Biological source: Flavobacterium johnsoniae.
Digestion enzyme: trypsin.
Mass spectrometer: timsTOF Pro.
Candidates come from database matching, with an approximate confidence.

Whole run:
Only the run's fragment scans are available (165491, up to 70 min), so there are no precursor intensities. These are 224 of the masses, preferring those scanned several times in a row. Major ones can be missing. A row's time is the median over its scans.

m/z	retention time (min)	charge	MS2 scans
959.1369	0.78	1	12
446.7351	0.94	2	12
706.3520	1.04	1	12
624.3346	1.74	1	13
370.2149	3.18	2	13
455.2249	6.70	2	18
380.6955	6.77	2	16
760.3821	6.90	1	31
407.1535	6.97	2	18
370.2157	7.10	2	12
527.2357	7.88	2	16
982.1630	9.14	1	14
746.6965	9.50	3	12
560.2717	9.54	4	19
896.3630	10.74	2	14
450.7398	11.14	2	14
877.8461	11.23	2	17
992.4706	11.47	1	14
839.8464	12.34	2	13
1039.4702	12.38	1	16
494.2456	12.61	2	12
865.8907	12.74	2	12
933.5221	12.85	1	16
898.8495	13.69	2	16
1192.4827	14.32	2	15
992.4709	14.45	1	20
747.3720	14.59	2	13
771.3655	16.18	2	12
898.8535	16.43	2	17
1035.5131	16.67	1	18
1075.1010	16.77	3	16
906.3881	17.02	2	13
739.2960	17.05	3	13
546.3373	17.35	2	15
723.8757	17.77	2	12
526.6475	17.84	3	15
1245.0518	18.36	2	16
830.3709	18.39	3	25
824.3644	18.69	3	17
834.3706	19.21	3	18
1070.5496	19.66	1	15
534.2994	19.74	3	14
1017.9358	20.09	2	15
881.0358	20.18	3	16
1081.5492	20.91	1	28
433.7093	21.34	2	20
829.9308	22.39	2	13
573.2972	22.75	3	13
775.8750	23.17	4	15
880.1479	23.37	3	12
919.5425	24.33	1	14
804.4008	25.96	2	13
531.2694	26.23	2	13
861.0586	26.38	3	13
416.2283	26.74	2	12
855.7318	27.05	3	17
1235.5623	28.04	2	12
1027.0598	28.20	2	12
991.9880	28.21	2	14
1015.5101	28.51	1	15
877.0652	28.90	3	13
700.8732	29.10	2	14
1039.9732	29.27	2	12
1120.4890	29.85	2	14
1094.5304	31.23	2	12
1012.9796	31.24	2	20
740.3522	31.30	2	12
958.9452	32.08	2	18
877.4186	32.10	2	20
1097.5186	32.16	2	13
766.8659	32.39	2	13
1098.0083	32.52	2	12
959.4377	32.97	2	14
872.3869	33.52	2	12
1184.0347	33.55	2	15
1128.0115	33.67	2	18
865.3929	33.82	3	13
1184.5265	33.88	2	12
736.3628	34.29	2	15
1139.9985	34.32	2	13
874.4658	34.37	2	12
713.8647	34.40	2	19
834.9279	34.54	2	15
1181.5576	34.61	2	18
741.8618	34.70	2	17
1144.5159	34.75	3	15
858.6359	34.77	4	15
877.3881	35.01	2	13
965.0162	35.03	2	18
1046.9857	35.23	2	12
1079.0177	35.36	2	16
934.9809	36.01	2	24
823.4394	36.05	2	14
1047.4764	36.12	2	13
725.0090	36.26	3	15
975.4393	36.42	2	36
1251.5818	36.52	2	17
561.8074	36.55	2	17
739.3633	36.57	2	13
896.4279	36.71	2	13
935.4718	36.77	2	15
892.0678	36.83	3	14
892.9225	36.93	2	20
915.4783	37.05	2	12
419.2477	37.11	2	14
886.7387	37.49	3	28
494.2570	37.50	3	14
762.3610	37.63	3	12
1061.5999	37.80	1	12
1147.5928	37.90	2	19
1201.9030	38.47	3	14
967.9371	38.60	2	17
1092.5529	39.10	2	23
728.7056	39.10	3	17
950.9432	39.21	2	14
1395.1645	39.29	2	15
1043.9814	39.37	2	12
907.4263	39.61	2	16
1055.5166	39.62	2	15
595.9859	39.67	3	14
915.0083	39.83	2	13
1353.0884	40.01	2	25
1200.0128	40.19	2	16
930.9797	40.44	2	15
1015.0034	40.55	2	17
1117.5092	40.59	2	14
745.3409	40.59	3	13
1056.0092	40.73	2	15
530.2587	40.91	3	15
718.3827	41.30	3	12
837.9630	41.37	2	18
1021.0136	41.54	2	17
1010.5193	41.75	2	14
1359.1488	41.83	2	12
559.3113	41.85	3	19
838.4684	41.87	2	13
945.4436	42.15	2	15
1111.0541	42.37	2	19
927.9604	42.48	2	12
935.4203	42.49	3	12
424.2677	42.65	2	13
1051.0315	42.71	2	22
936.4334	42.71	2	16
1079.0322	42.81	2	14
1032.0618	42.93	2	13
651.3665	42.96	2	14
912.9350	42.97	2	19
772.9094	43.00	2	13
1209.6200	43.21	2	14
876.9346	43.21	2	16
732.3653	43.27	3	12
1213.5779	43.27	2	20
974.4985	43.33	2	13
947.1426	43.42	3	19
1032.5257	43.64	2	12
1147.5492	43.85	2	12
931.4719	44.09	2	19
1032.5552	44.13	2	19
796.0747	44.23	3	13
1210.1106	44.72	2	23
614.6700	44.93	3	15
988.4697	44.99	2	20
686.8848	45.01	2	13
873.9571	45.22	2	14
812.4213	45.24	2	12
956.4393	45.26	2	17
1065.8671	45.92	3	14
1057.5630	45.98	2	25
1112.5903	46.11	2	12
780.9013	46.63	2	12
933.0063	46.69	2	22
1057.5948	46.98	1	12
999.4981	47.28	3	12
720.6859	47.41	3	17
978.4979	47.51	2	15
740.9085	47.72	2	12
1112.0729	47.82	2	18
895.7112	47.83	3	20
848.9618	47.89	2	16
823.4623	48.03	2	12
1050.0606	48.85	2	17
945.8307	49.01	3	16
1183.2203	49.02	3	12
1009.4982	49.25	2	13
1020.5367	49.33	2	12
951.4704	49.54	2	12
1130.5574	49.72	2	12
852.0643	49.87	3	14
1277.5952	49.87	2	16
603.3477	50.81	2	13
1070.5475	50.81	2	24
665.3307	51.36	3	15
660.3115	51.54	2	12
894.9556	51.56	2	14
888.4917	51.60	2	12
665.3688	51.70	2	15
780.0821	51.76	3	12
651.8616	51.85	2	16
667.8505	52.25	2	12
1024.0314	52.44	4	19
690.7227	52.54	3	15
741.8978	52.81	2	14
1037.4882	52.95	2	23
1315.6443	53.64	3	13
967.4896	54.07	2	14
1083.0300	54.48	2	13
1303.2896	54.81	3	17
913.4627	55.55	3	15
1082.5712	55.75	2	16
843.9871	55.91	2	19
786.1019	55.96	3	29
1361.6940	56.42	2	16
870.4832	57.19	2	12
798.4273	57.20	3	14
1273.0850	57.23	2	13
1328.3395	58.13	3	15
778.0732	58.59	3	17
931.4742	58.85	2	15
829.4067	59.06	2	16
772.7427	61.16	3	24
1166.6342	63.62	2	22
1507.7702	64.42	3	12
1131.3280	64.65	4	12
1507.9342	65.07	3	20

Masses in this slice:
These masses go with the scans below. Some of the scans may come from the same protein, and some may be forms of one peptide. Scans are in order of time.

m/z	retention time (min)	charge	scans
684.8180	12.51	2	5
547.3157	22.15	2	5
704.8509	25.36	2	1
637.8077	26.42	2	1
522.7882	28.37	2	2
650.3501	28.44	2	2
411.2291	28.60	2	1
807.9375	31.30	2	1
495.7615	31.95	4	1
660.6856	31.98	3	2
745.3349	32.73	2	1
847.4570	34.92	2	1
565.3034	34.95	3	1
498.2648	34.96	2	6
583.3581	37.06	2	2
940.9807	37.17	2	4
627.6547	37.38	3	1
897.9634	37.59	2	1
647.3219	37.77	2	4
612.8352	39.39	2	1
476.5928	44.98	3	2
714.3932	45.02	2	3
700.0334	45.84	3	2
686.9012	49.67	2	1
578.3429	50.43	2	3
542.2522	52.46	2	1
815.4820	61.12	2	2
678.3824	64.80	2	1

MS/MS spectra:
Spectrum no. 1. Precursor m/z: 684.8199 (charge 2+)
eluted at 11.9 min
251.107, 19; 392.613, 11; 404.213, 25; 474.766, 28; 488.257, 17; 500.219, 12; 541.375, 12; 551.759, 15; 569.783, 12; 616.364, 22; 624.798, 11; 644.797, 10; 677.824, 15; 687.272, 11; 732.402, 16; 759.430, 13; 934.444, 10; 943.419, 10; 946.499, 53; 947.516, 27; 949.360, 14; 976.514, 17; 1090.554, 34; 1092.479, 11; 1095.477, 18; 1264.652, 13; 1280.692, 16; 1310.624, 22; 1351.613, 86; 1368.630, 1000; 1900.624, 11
Possible sequences:
1) DYDSENKIEQK (90%)
Interpreted peaks:
1368.630 precursor
1090.554 y(9)
404.213 y(3)
251.107 a(2)
488.257 y(8)^2
759.430 y(6)

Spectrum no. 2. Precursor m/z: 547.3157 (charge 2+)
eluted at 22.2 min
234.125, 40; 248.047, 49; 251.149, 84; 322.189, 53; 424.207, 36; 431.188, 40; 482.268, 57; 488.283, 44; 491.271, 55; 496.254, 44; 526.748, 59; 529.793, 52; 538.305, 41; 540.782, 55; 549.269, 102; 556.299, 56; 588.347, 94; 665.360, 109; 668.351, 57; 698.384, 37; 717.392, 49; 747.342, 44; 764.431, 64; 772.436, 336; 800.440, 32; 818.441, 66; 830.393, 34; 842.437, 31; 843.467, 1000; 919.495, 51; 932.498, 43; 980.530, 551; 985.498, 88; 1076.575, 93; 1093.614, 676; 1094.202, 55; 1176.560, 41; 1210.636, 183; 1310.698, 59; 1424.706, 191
Possible sequences:
1) LHAGNIELAR (90%)
Interpreted peaks:
843.467 y(8)
1093.614 precursor
980.530 y(9)
772.436 y(7)
251.149 b(2)
322.189 b(3)
919.495 b(9)
488.283 y(4)
538.305 precursor-H2O^2
698.384 y(6)-NH3

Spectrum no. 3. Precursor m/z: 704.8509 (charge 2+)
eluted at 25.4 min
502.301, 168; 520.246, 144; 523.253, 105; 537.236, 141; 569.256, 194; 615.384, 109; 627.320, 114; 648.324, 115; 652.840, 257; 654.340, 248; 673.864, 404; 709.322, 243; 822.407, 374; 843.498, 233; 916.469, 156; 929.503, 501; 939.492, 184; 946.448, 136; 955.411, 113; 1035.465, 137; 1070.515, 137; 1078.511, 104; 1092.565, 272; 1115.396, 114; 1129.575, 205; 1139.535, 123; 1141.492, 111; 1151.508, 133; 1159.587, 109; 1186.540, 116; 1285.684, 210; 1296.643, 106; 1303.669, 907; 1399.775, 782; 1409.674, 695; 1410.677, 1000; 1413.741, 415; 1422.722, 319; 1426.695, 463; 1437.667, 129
Possible sequences:
1) TTNYGQELQINK (90%)
Interpreted peaks:
929.503 y(8)
1092.565 y(9)
654.340 y(11)^2
502.301 y(4)
537.236 b(5)
1035.465 b(9)
615.384 y(5)

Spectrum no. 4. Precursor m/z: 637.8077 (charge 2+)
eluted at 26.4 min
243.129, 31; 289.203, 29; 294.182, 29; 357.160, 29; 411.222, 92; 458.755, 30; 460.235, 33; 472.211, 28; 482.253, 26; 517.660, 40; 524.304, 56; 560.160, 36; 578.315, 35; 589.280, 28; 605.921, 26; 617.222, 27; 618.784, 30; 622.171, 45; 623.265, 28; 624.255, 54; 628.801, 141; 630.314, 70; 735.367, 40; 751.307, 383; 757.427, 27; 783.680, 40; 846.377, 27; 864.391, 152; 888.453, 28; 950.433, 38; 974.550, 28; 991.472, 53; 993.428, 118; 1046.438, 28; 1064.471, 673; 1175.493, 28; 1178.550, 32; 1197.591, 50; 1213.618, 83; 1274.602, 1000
Possible sequences:
1) PIAEIESNMDR (99%)
Interpreted peaks:
1274.602 precursor
1064.471 y(9)
751.307 y(6)
864.391 y(7)
628.801 precursor-H2O^2
993.428 y(8)
411.222 b(4)
524.304 b(5)
589.280 y(10)^2
1046.438 y(9)-H2O
846.377 y(7)-H2O

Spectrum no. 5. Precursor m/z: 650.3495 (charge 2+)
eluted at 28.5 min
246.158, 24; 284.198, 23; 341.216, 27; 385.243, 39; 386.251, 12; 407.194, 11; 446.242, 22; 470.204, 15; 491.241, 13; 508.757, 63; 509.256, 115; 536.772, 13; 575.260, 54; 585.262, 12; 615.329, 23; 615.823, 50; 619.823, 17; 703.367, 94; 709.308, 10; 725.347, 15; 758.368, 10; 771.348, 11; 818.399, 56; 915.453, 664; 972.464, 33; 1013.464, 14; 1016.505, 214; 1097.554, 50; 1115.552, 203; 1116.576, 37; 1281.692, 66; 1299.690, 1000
Possible sequences:
1) GLLTGKYFTDGK (60%)
2) none of these (40%)
Interpreted peaks:
1299.690 precursor
915.453 y(8)
1016.505 y(9)
508.757 y(9)^2
385.243 b(4)
284.198 b(3)

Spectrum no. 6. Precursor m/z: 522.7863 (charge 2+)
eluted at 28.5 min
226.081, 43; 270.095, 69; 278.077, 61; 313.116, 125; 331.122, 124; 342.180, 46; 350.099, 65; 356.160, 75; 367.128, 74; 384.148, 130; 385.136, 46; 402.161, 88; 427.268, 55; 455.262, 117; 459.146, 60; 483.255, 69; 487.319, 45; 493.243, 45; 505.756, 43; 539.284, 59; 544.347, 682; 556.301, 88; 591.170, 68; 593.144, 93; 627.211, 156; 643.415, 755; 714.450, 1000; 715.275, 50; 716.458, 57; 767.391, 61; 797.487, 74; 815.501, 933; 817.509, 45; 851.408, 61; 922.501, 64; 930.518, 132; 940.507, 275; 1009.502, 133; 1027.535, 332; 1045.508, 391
Possible sequences:
1) NDTAVGNILK (99%)
Interpreted peaks:
714.450 y(7)
815.501 y(8)
643.415 y(6)
544.347 y(5)
930.518 y(9)
384.148 b(4)-H2O
313.116 b(3)-H2O
331.122 b(3)
402.161 b(4)
797.487 y(8)-H2O
385.136 b(4)-NH3
487.319 y(4)

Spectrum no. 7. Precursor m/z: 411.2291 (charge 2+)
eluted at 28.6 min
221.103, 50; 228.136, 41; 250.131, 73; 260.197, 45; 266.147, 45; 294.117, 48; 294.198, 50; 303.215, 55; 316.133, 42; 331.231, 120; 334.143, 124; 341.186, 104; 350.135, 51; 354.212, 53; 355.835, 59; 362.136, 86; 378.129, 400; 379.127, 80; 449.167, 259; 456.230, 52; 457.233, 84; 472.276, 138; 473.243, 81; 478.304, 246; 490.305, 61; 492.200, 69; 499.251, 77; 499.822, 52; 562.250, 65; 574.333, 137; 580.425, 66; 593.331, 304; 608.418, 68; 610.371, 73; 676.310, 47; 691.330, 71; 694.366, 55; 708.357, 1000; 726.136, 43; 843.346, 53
Possible sequences:
1) IDDFALK (85%)
2) none of these (15%)
Interpreted peaks:
708.357 y(6)
378.129 internal-DDF
593.331 y(5)
449.167 internal-DDFA
478.304 y(4)
331.231 y(3)
691.330 y(6)-NH3
562.250 b(5)
260.197 y(2)

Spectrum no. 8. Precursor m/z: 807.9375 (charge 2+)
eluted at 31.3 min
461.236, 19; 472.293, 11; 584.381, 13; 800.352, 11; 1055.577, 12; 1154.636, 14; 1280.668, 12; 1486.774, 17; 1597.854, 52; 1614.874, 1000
Possible sequences:
1) KTAGILGDDLAVNAEK (90%)
Interpreted peaks:
1614.874 precursor
461.236 y(4)
1486.774 y(15)
1154.636 b(12)
584.381 b(6)
1055.577 b(11)

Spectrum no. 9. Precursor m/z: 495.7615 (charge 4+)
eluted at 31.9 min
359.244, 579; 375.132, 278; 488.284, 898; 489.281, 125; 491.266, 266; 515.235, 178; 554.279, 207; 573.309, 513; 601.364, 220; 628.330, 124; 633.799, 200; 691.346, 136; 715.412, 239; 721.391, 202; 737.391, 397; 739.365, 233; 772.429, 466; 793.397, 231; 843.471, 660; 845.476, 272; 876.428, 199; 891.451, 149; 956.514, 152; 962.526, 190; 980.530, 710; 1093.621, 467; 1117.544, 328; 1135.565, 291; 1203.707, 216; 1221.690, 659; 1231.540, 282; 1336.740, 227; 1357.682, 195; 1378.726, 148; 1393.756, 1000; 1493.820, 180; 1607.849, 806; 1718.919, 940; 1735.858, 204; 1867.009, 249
Compared with scan 2, this peptide measures about 886.40 Da heavier. Shared peaks include that scan's y(4), y(7), y(8) and y(9).
Possible sequences:
1) LMQDVGDKLHAGNIELAR (99%)
Interpreted peaks:
1393.756 y(13)
488.284 y(4)
1607.849 y(15)
980.530 y(9)
843.471 y(8)
1221.690 y(11)
359.244 y(3)
1093.621 y(10)
772.429 y(7)
375.132 internal-MQD
491.266 precursor-H2O^4
715.412 y(6)
1336.740 y(12)
601.364 y(5)
1203.707 y(11)-H2O
962.526 y(9)-H2O

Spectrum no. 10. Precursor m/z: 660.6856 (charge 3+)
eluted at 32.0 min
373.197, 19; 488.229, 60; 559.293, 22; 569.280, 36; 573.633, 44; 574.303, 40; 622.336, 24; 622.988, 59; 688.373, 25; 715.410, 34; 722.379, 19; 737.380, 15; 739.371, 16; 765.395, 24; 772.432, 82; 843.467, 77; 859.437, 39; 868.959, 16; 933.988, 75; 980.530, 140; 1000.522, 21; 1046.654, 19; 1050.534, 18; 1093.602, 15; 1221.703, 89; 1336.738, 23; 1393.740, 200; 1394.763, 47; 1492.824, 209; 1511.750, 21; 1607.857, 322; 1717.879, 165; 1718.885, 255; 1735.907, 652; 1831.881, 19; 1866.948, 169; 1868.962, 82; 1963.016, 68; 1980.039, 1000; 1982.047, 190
The same neutral mass as scan 9, in a different charge state and at about the same time. Recurring here: scan 9's y(7), y(8), y(9), y(10), y(11), y(12), y(13) and y(15).
Possible sequences:
1) LMQDVGDKLHAGNIELAR (99%)
Interpreted peaks:
1980.039 precursor
1735.907 y(16)
1607.857 y(15)
1718.885 y(16)-NH3
1492.824 y(14)
1393.740 y(13)
1866.948 y(17)
1717.879 b(16)-NH3
980.530 y(9)
1221.703 y(11)
772.432 y(7)
843.467 y(8)
933.988 y(17)^2
622.988 y(17)^3
859.437 b(16)-NH3^2
569.280 b(10)^2
715.410 y(6)
688.373 y(13)-H2O^2
1336.738 y(12)
1000.522 b(9)
373.197 b(3)
1093.602 y(10)

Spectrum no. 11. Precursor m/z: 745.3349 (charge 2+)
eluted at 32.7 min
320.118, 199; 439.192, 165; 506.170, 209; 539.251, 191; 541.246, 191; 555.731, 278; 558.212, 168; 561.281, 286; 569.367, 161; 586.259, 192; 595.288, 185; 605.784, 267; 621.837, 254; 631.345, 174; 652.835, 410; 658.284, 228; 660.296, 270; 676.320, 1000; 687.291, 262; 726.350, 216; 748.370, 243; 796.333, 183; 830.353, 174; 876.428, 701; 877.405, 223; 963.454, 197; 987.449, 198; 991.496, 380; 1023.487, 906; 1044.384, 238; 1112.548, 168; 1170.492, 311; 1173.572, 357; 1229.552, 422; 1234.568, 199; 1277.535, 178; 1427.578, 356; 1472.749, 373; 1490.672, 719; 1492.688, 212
Possible sequences:
1) GDFFFEADDNGKK (90%)
Interpreted peaks:
676.320 y(6)
1023.487 y(9)
1044.384 b(9)
320.118 b(3)
796.333 b(7)-H2O

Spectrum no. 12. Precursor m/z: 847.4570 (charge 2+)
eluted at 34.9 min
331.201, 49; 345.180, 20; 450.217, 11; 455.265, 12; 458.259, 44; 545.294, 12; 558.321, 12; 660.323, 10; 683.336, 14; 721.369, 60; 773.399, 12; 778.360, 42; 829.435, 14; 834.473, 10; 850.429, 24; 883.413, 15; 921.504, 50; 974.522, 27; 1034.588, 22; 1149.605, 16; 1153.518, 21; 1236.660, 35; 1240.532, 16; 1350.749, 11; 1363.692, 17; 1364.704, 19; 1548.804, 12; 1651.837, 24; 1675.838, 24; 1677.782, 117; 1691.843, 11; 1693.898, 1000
Possible sequences:
1) SKEISDLSIYNLPSK (99%)
Interpreted peaks:
1693.898 precursor
921.504 y(8)
331.201 y(3)
458.259 b(4)
1236.660 y(11)
1034.588 y(9)
345.180 b(3)
1364.704 b(12) M+1
1363.692 b(12)
1149.605 y(10)
773.399 b(7)
545.294 b(5)
558.321 y(5)
660.323 b(6)
834.473 y(7)

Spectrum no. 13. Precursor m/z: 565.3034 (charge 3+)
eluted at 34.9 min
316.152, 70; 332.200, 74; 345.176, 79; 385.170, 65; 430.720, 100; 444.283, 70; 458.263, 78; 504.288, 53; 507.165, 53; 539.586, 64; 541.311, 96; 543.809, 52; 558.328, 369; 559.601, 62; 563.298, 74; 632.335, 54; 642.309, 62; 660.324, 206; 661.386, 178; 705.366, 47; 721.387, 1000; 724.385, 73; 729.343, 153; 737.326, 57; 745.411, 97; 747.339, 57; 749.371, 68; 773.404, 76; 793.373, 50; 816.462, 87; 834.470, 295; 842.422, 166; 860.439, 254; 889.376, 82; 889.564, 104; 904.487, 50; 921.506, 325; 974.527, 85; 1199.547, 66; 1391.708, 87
The same neutral mass as scan 12, in a different charge state and at about the same time. Recurring here: scan 12's b(3), b(4), b(6), b(7), y(5), y(7) and y(8).
Possible sequences:
1) SKEISDLSIYNLPSK (99%)
Interpreted peaks:
721.387 y(6)
558.328 y(5)
921.506 y(8)
834.470 y(7)
860.439 b(8)
660.324 b(6)
842.422 b(8)-H2O
430.720 b(8)^2
745.411 a(7)
816.462 y(7)-H2O
345.176 b(3)
458.263 b(4)
773.404 b(7)
444.283 y(4)
316.152 internal-ISD
642.309 b(6)-H2O
904.487 y(8)-NH3

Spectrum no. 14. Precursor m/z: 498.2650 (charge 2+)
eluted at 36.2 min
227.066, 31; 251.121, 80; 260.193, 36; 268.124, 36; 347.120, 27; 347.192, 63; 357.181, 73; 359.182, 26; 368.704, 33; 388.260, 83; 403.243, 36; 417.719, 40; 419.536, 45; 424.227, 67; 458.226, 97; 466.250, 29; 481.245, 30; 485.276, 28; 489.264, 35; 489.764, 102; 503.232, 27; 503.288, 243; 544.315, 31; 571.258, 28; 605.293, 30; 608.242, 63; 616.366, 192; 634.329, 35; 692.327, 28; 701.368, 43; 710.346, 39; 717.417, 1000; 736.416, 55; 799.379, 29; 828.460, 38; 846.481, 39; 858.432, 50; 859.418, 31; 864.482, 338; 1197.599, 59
Possible sequences:
1) MFTIDQIK (99%)
Interpreted peaks:
717.417 y(6)
864.482 y(7)
503.288 y(4)
616.366 y(5)
458.226 internal-TIDQ
388.260 y(3)
251.121 a(2)
424.227 y(7)-NH3^2
846.481 y(7)-H2O
260.193 y(2)
489.264 precursor-H2O^2
485.276 y(4)-H2O

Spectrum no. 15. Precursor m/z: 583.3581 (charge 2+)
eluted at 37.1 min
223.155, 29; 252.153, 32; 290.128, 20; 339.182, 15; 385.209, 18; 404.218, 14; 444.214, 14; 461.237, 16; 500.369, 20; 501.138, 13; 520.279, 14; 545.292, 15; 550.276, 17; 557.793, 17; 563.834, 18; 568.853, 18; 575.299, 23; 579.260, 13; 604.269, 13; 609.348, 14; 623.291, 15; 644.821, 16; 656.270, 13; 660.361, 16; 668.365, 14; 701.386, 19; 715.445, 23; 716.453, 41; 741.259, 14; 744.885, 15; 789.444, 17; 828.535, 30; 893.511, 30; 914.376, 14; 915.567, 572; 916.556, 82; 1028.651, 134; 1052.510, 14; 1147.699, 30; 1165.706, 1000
Possible sequences:
1) HISISQLVLR (90%)
Interpreted peaks:
1165.706 precursor
915.567 y(8)
1028.651 y(9)
828.535 y(7)
223.155 a(2)
715.445 y(6)
520.279 b(5)-H2O

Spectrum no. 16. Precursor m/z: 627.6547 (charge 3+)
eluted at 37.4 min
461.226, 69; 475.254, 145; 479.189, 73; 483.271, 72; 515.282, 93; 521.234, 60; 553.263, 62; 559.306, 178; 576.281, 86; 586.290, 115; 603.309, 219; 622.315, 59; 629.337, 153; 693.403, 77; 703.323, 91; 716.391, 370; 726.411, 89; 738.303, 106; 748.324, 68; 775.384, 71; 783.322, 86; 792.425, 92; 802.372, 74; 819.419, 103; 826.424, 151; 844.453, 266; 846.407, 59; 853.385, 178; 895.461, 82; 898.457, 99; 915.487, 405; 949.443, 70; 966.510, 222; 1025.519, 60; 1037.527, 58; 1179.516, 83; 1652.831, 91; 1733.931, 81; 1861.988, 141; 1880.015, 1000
Possible sequences:
1) AFGVSNYNIAQIQEAQK (90%)
Interpreted peaks:
915.487 y(8)
716.391 y(6)
844.453 y(7)
603.309 y(5)
853.385 b(8)
475.254 y(4)
586.290 y(5)-NH3
898.457 y(8)-NH3
576.281 b(6)
479.189 internal-SNYN
949.443 b(9)-NH3

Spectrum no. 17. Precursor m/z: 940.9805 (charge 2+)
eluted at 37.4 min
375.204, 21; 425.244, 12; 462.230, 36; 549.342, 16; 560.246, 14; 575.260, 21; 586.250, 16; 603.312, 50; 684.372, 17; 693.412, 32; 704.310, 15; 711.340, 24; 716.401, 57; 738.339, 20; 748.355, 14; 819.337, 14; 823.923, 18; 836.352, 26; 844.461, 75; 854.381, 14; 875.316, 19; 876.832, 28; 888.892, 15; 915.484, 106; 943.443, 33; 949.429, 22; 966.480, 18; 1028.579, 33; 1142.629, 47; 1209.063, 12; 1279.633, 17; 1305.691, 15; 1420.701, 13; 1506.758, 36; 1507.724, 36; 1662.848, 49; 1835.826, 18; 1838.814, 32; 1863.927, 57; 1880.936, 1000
Same neutral mass as scan 16, at another charge and at about the same time. Recurring here: scan 16's y(5), y(6), y(7) and y(8).
Possible sequences:
1) AFGVSNYNIAQIQEAQK (99%)
Interpreted peaks:
915.484 y(8)
844.461 y(7)
716.401 y(6)
603.312 y(5)
1662.848 y(15)
1142.629 y(10)
462.230 b(5)
1506.758 y(13)
1028.579 y(9)
836.352 b(8)-NH3
949.429 b(9)-NH3
375.204 b(4)
966.480 b(9)
1305.691 y(11)

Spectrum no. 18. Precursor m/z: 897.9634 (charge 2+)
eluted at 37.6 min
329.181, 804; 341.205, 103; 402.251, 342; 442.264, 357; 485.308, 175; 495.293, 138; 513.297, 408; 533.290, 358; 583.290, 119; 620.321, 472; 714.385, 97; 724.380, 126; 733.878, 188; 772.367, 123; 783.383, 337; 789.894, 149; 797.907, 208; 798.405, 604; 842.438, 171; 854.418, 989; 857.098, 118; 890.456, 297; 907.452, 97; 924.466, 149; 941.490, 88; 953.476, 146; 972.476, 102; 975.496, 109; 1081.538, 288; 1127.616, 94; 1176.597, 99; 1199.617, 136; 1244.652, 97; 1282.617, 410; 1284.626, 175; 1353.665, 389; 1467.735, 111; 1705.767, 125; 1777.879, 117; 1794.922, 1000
Possible sequences:
1) TVQIASNQVAYSMLNR (99%)
Interpreted peaks:
1794.922 precursor
854.418 y(7)
329.181 b(3)
620.321 y(5)
1282.617 y(11)
513.297 b(5)
1353.665 y(12)
533.290 y(4)
442.264 b(4)
402.251 y(3)
783.383 y(6)
1081.538 y(9)
797.907 y(14)^2
733.878 y(13)^2
485.308 a(5)
842.438 b(8)
924.466 b(9)-NH3
953.476 y(8)
495.293 b(5)-H2O
714.385 b(7)
941.490 b(9)

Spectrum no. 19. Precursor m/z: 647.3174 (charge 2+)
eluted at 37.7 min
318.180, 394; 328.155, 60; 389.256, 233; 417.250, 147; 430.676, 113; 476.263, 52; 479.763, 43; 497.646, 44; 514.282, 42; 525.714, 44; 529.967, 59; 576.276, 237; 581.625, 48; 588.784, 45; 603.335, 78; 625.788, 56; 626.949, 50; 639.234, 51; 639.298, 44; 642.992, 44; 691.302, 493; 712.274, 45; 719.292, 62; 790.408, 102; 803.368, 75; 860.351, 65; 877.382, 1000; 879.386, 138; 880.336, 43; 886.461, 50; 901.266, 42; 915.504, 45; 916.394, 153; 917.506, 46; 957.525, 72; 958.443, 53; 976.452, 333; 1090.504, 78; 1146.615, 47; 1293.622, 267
Possible sequences:
1) FGLVWDGSNNGK (99%)
Interpreted peaks:
877.382 y(8)
691.302 y(7)
318.180 b(3)
976.452 b(9)
1293.622 precursor
576.276 y(6)
389.256 a(4)
417.250 b(4)
430.676 y(8)-NH3^2
1090.504 b(10)
603.335 b(5)
860.351 y(8)-NH3
958.443 b(9)-H2O

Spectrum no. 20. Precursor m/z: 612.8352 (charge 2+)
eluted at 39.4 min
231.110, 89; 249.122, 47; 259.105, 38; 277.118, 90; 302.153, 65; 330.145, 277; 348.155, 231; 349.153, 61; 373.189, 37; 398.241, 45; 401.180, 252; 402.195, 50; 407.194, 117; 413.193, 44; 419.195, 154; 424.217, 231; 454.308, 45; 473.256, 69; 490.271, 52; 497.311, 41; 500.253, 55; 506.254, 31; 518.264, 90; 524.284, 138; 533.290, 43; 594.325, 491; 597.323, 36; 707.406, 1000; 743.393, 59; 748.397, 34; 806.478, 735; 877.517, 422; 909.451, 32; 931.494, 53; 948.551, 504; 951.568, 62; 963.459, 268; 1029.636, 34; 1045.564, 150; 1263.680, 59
Possible sequences:
1) EFAAVLAVNYK (99%)
Interpreted peaks:
707.406 y(6)
806.478 y(7)
948.551 y(9)
594.325 y(5)
877.517 y(8)
330.145 b(3)-H2O
401.180 b(4)-H2O
348.155 b(3)
424.217 y(3)
419.195 b(4)
407.194 y(3)-NH3
277.118 b(2)
518.264 b(5)
500.253 b(5)-H2O
249.122 a(2)
398.241 internal-LAVN
259.105 b(2)-H2O
506.254 y(4)-NH3

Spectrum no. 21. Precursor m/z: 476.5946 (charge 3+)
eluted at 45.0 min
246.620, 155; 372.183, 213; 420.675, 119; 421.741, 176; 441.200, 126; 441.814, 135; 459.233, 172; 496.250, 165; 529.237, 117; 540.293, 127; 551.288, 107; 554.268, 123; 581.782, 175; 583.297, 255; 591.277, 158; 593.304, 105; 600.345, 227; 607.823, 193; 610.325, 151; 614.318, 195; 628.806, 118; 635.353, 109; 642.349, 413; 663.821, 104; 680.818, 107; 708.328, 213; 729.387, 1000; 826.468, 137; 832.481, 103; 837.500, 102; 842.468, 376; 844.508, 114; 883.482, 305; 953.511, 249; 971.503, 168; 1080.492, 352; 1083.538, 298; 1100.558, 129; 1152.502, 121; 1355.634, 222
Possible sequences:
1) TLIEELSSLAHSK (90%)
Interpreted peaks:
729.387 y(7)
642.349 y(6)
842.468 y(8)
1083.538 y(10)-NH3
953.511 y(9)-H2O
421.741 y(8)^2
971.503 y(9)
1100.558 y(10)

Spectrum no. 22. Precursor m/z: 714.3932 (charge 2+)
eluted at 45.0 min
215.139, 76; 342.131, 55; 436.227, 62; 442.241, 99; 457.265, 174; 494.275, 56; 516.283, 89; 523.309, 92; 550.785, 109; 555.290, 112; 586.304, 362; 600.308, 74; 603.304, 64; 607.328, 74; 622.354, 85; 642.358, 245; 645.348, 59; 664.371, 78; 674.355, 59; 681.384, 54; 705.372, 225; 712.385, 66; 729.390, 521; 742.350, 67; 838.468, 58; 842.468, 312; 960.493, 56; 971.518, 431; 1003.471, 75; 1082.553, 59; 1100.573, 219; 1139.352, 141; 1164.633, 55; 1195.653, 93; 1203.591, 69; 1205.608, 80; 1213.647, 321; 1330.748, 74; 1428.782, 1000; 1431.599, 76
The same neutral mass as scan 21, in a different charge state and at about the same time. Shared peaks include scan 21's y(6), y(7), y(8), y(9) and y(10).
Possible sequences:
1) TLIEELSSLAHSK (99%)
Interpreted peaks:
729.390 y(7)
971.518 y(9)
586.304 b(5)
1213.647 y(11)
842.468 y(8)
642.358 y(6)
1100.573 y(10)
457.265 b(4)
550.785 y(10)^2
442.241 y(4)
215.139 b(2)
607.328 y(11)^2
1082.553 y(10)-H2O
681.384 b(6)-H2O

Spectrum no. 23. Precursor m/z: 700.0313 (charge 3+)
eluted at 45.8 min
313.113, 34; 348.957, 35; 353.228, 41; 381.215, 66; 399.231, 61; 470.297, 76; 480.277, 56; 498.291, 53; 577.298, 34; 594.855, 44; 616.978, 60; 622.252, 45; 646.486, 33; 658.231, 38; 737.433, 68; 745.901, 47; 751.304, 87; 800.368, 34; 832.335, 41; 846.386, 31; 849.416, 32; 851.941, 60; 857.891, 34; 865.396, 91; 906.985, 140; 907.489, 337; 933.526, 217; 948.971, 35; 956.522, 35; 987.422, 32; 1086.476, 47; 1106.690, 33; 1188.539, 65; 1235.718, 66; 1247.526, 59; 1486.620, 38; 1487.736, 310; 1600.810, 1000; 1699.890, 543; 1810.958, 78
Possible sequences:
1) EGVLVIGRPIAEIESNMDR (90%)
Interpreted peaks:
1600.810 y(14)
1699.890 y(15)
1487.736 y(13)
906.985 y(16)^2
751.304 y(6)
470.297 a(5)
381.215 b(4)-H2O
399.231 b(4)
480.277 b(5)-H2O
498.291 b(5)
622.252 y(5)
956.522 y(17)^2
846.386 y(7)-H2O

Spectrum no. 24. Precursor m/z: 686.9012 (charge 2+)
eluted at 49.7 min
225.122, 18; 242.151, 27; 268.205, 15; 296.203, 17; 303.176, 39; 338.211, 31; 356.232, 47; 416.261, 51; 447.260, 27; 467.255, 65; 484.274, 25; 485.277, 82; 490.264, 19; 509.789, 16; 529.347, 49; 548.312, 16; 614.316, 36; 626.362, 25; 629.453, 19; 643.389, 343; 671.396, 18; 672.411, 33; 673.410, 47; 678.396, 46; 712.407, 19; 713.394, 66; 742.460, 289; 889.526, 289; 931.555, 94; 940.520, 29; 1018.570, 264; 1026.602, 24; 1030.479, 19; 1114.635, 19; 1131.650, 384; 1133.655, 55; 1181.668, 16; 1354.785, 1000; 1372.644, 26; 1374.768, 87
Possible sequences:
1) QILEFVNIIQR (99%)
Interpreted peaks:
1131.650 y(9)
643.389 y(5)
742.460 y(6)
889.526 y(7)
1018.570 y(8)
713.394 b(6)-NH3
467.255 b(4)-NH3
416.261 y(3)
529.347 y(4)
678.396 precursor-NH3^2
303.176 y(2)
614.316 b(5)-NH3
338.211 b(3)-NH3
940.520 b(8)-NH3
242.151 b(2)
484.274 b(4)
626.362 y(5)-NH3
712.407 b(6)-H2O
1114.635 y(9)-NH3
225.122 b(2)-NH3
1181.668 b(10)-NH3
509.789 y(8)^2

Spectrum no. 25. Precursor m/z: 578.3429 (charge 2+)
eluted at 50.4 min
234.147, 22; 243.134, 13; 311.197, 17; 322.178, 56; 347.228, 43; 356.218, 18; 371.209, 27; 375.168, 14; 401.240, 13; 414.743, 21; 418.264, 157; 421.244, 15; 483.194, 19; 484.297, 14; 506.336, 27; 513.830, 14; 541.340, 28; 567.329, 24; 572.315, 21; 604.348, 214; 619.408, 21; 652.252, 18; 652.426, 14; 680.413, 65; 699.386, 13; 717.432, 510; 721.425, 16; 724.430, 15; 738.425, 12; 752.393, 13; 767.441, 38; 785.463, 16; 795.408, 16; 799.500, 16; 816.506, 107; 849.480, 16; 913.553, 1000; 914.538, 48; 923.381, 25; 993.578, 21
Possible sequences:
1) ELPVLWAISK (99%)
Interpreted peaks:
913.553 y(8)
717.432 y(6)
604.348 y(5)
418.264 y(4)
816.506 y(7)
680.413 internal-PVLWAI
322.178 b(3)-H2O
347.228 y(3)
371.209 internal-LWA
567.329 internal-PVLWA
234.147 y(2)
421.244 b(4)-H2O
484.297 internal-LWAI
513.830 y(9)^2
243.134 b(2)
401.240 y(4)-NH3
738.425 b(6)

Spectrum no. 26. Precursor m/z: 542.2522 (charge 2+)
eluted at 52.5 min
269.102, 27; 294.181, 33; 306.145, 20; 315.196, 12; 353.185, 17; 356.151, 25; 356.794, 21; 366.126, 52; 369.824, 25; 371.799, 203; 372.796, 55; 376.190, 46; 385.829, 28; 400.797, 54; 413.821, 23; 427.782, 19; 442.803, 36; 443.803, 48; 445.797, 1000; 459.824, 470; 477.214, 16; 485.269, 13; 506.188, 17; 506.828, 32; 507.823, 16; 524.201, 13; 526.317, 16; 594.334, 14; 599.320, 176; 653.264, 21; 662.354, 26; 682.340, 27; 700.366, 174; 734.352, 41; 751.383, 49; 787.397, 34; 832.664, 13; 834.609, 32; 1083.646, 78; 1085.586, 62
Possible sequences: unidentified

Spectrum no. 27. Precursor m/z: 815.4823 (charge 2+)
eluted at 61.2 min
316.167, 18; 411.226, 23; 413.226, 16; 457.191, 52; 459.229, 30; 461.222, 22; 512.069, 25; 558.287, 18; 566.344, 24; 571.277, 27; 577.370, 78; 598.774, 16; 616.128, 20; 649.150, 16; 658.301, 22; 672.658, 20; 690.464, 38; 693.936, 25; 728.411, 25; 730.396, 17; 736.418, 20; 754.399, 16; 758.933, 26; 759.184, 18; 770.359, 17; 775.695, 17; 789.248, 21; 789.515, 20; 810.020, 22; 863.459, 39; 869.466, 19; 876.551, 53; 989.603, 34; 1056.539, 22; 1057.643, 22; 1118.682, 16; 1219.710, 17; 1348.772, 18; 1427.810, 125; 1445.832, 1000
Possible sequences:
1) IAPETEISVLGFILK (99%)
Interpreted peaks:
1445.832 y(13)
1427.810 y(13)-H2O
577.370 y(5)
876.551 y(8)
457.191 internal-PETE
690.464 y(6)
758.933 y(14)^2
411.226 b(4)
789.515 y(7)
1348.772 y(12)
1219.710 y(11)
754.399 b(7)
1118.682 y(10)

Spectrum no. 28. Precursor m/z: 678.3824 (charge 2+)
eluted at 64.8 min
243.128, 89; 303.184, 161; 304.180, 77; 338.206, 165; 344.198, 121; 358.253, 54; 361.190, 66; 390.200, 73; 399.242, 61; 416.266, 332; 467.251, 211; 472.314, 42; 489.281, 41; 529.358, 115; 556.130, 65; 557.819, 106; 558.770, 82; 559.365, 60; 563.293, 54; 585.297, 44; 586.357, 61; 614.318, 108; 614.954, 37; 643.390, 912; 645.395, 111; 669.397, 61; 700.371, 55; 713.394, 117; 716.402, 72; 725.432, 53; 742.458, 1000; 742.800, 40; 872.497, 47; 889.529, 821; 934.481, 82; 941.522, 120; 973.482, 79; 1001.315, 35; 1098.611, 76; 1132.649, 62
Against scan 24, the neutral mass is about 17.04 Da lighter. The peaks in common include scan 24's y(3), y(5), y(6) and y(7).
Possible sequences:
1) [Gln->pyro-Glu]-QILEFVNIIQR (90%)
Interpreted peaks:
742.458 y(6)
643.390 y(5)
889.529 y(7)
416.266 y(3)
467.251 b(4)
338.206 b(3)
713.394 b(6)
614.318 b(5)
557.819 y(9)-NH3^2
390.200 internal-LEF
361.190 internal-FVN
399.242 y(3)-NH3
725.432 y(6)-NH3
872.497 y(7)-NH3

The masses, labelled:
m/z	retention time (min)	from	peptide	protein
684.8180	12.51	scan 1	DYDSENKIEQK	DUF4153 domain-containing protein (A0A1M5GKD6)
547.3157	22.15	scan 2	LHAGNIELAR	Biopolymer transport protein ExbB (A0A1M7D231)
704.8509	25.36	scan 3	TTNYGQELQINK	DUF4153 domain-containing protein (A0A1M5GKD6)
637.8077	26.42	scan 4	PIAEIESNMDR	Biopolymer transport protein ExbB (A0A1M7D231)
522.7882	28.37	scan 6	NDTAVGNILK	Biopolymer transport protein ExbB (A0A1M7D231)
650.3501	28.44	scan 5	GLLTGKYFTDGK (uncertain)	a variant or close relative of Aldo/keto reductase (A5FAZ9), if the peptide is right
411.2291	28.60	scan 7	IDDFALK	Biopolymer transport protein ExbB (A0A1M7D231)
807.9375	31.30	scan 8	KTAGILGDDLAVNAEK	DUF808 domain-containing protein (A0A1J7BR32)
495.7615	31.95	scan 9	LMQDVGDKLHAGNIELAR	Biopolymer transport protein ExbB (A0A1M7D231)
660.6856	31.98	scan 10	LMQDVGDKLHAGNIELAR	Biopolymer transport protein ExbB (A0A1M7D231)
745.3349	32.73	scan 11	GDFFFEADDNGKK	Aldo/keto reductase (A5FAZ9)
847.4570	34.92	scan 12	SKEISDLSIYNLPSK	Electron transport protein SCO1/SenC (A5FH72)
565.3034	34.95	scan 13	SKEISDLSIYNLPSK	Electron transport protein SCO1/SenC (A5FH72)
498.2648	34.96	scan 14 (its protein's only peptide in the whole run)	MFTIDQIK	Uncharacterized conserved protein YbcV, DUF1398 family (A0A1M5M3F6) (rests on one peptide)
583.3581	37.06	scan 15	HISISQLVLR	Aldo/keto reductase (A5FAZ9)
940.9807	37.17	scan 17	AFGVSNYNIAQIQEAQK	Aldo/keto reductase (A5FAZ9)
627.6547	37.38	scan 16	AFGVSNYNIAQIQEAQK	Aldo/keto reductase (A5FAZ9)
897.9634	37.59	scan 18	TVQIASNQVAYSMLNR	Aldo/keto reductase (A5FAZ9)
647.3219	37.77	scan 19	FGLVWDGSNNGK	Aldo/keto reductase (A5FAZ9)
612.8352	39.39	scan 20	EFAAVLAVNYK	Electron transport protein SCO1/SenC (A5FH72)
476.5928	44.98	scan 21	TLIEELSSLAHSK	Aldo/keto reductase (A5FAZ9)
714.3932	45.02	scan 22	TLIEELSSLAHSK	Aldo/keto reductase (A5FAZ9)
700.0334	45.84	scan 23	EGVLVIGRPIAEIESNMDR	Biopolymer transport protein ExbB (A0A1M7D231)
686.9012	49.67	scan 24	QILEFVNIIQR	Biopolymer transport protein ExbB (A0A1M7D231)
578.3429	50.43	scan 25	ELPVLWAISK	DUF808 domain-containing protein (A0A1J7BR32)
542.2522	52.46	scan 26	unknown	-
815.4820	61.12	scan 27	IAPETEISVLGFILK	Biopolymer transport protein ExbB (A0A1M7D231)
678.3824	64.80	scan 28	[Gln->pyro-Glu]-QILEFVNIIQR	Biopolymer transport protein ExbB (A0A1M7D231)

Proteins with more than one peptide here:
- Scans 1 and 3: 2 peptides of DUF4153 domain-containing protein (SAMN05444388_101454, A0A1M5GKD6). These scans cover residues 510-521 and 541-551 of its 590 residues.
- Scans 2, 4, 6, 7, 9, 10, 23, 24, 27 and 28: 8 peptides of Biopolymer transport protein ExbB (SAMN05444388_103446, A0A1M7D231). These scans cover residues 23-37, 73-90, 96-124, 209-215 and 219-229 of its 230 residues.
- Scans 8 and 25: 2 peptides of DUF808 domain-containing protein (BKM63_15165, A0A1J7BR32). These scans cover residues 29-44 and 53-62 of its 293 residues.
- Scans 11, 15, 16, 17, 18, 19, 21 and 22: 6 peptides of Aldo/keto reductase (Fjoh_4616, A5FAZ9). These scans cover residues 84-108, 168-200 and 258-280 of its 328 residues. Scan 5 may belong here too.
- Scans 12, 13 and 20: 2 peptides of Electron transport protein SCO1/SenC (Fjoh_2416, A5FH72). These scans cover residues 31-45 and 142-152 of its 199 residues.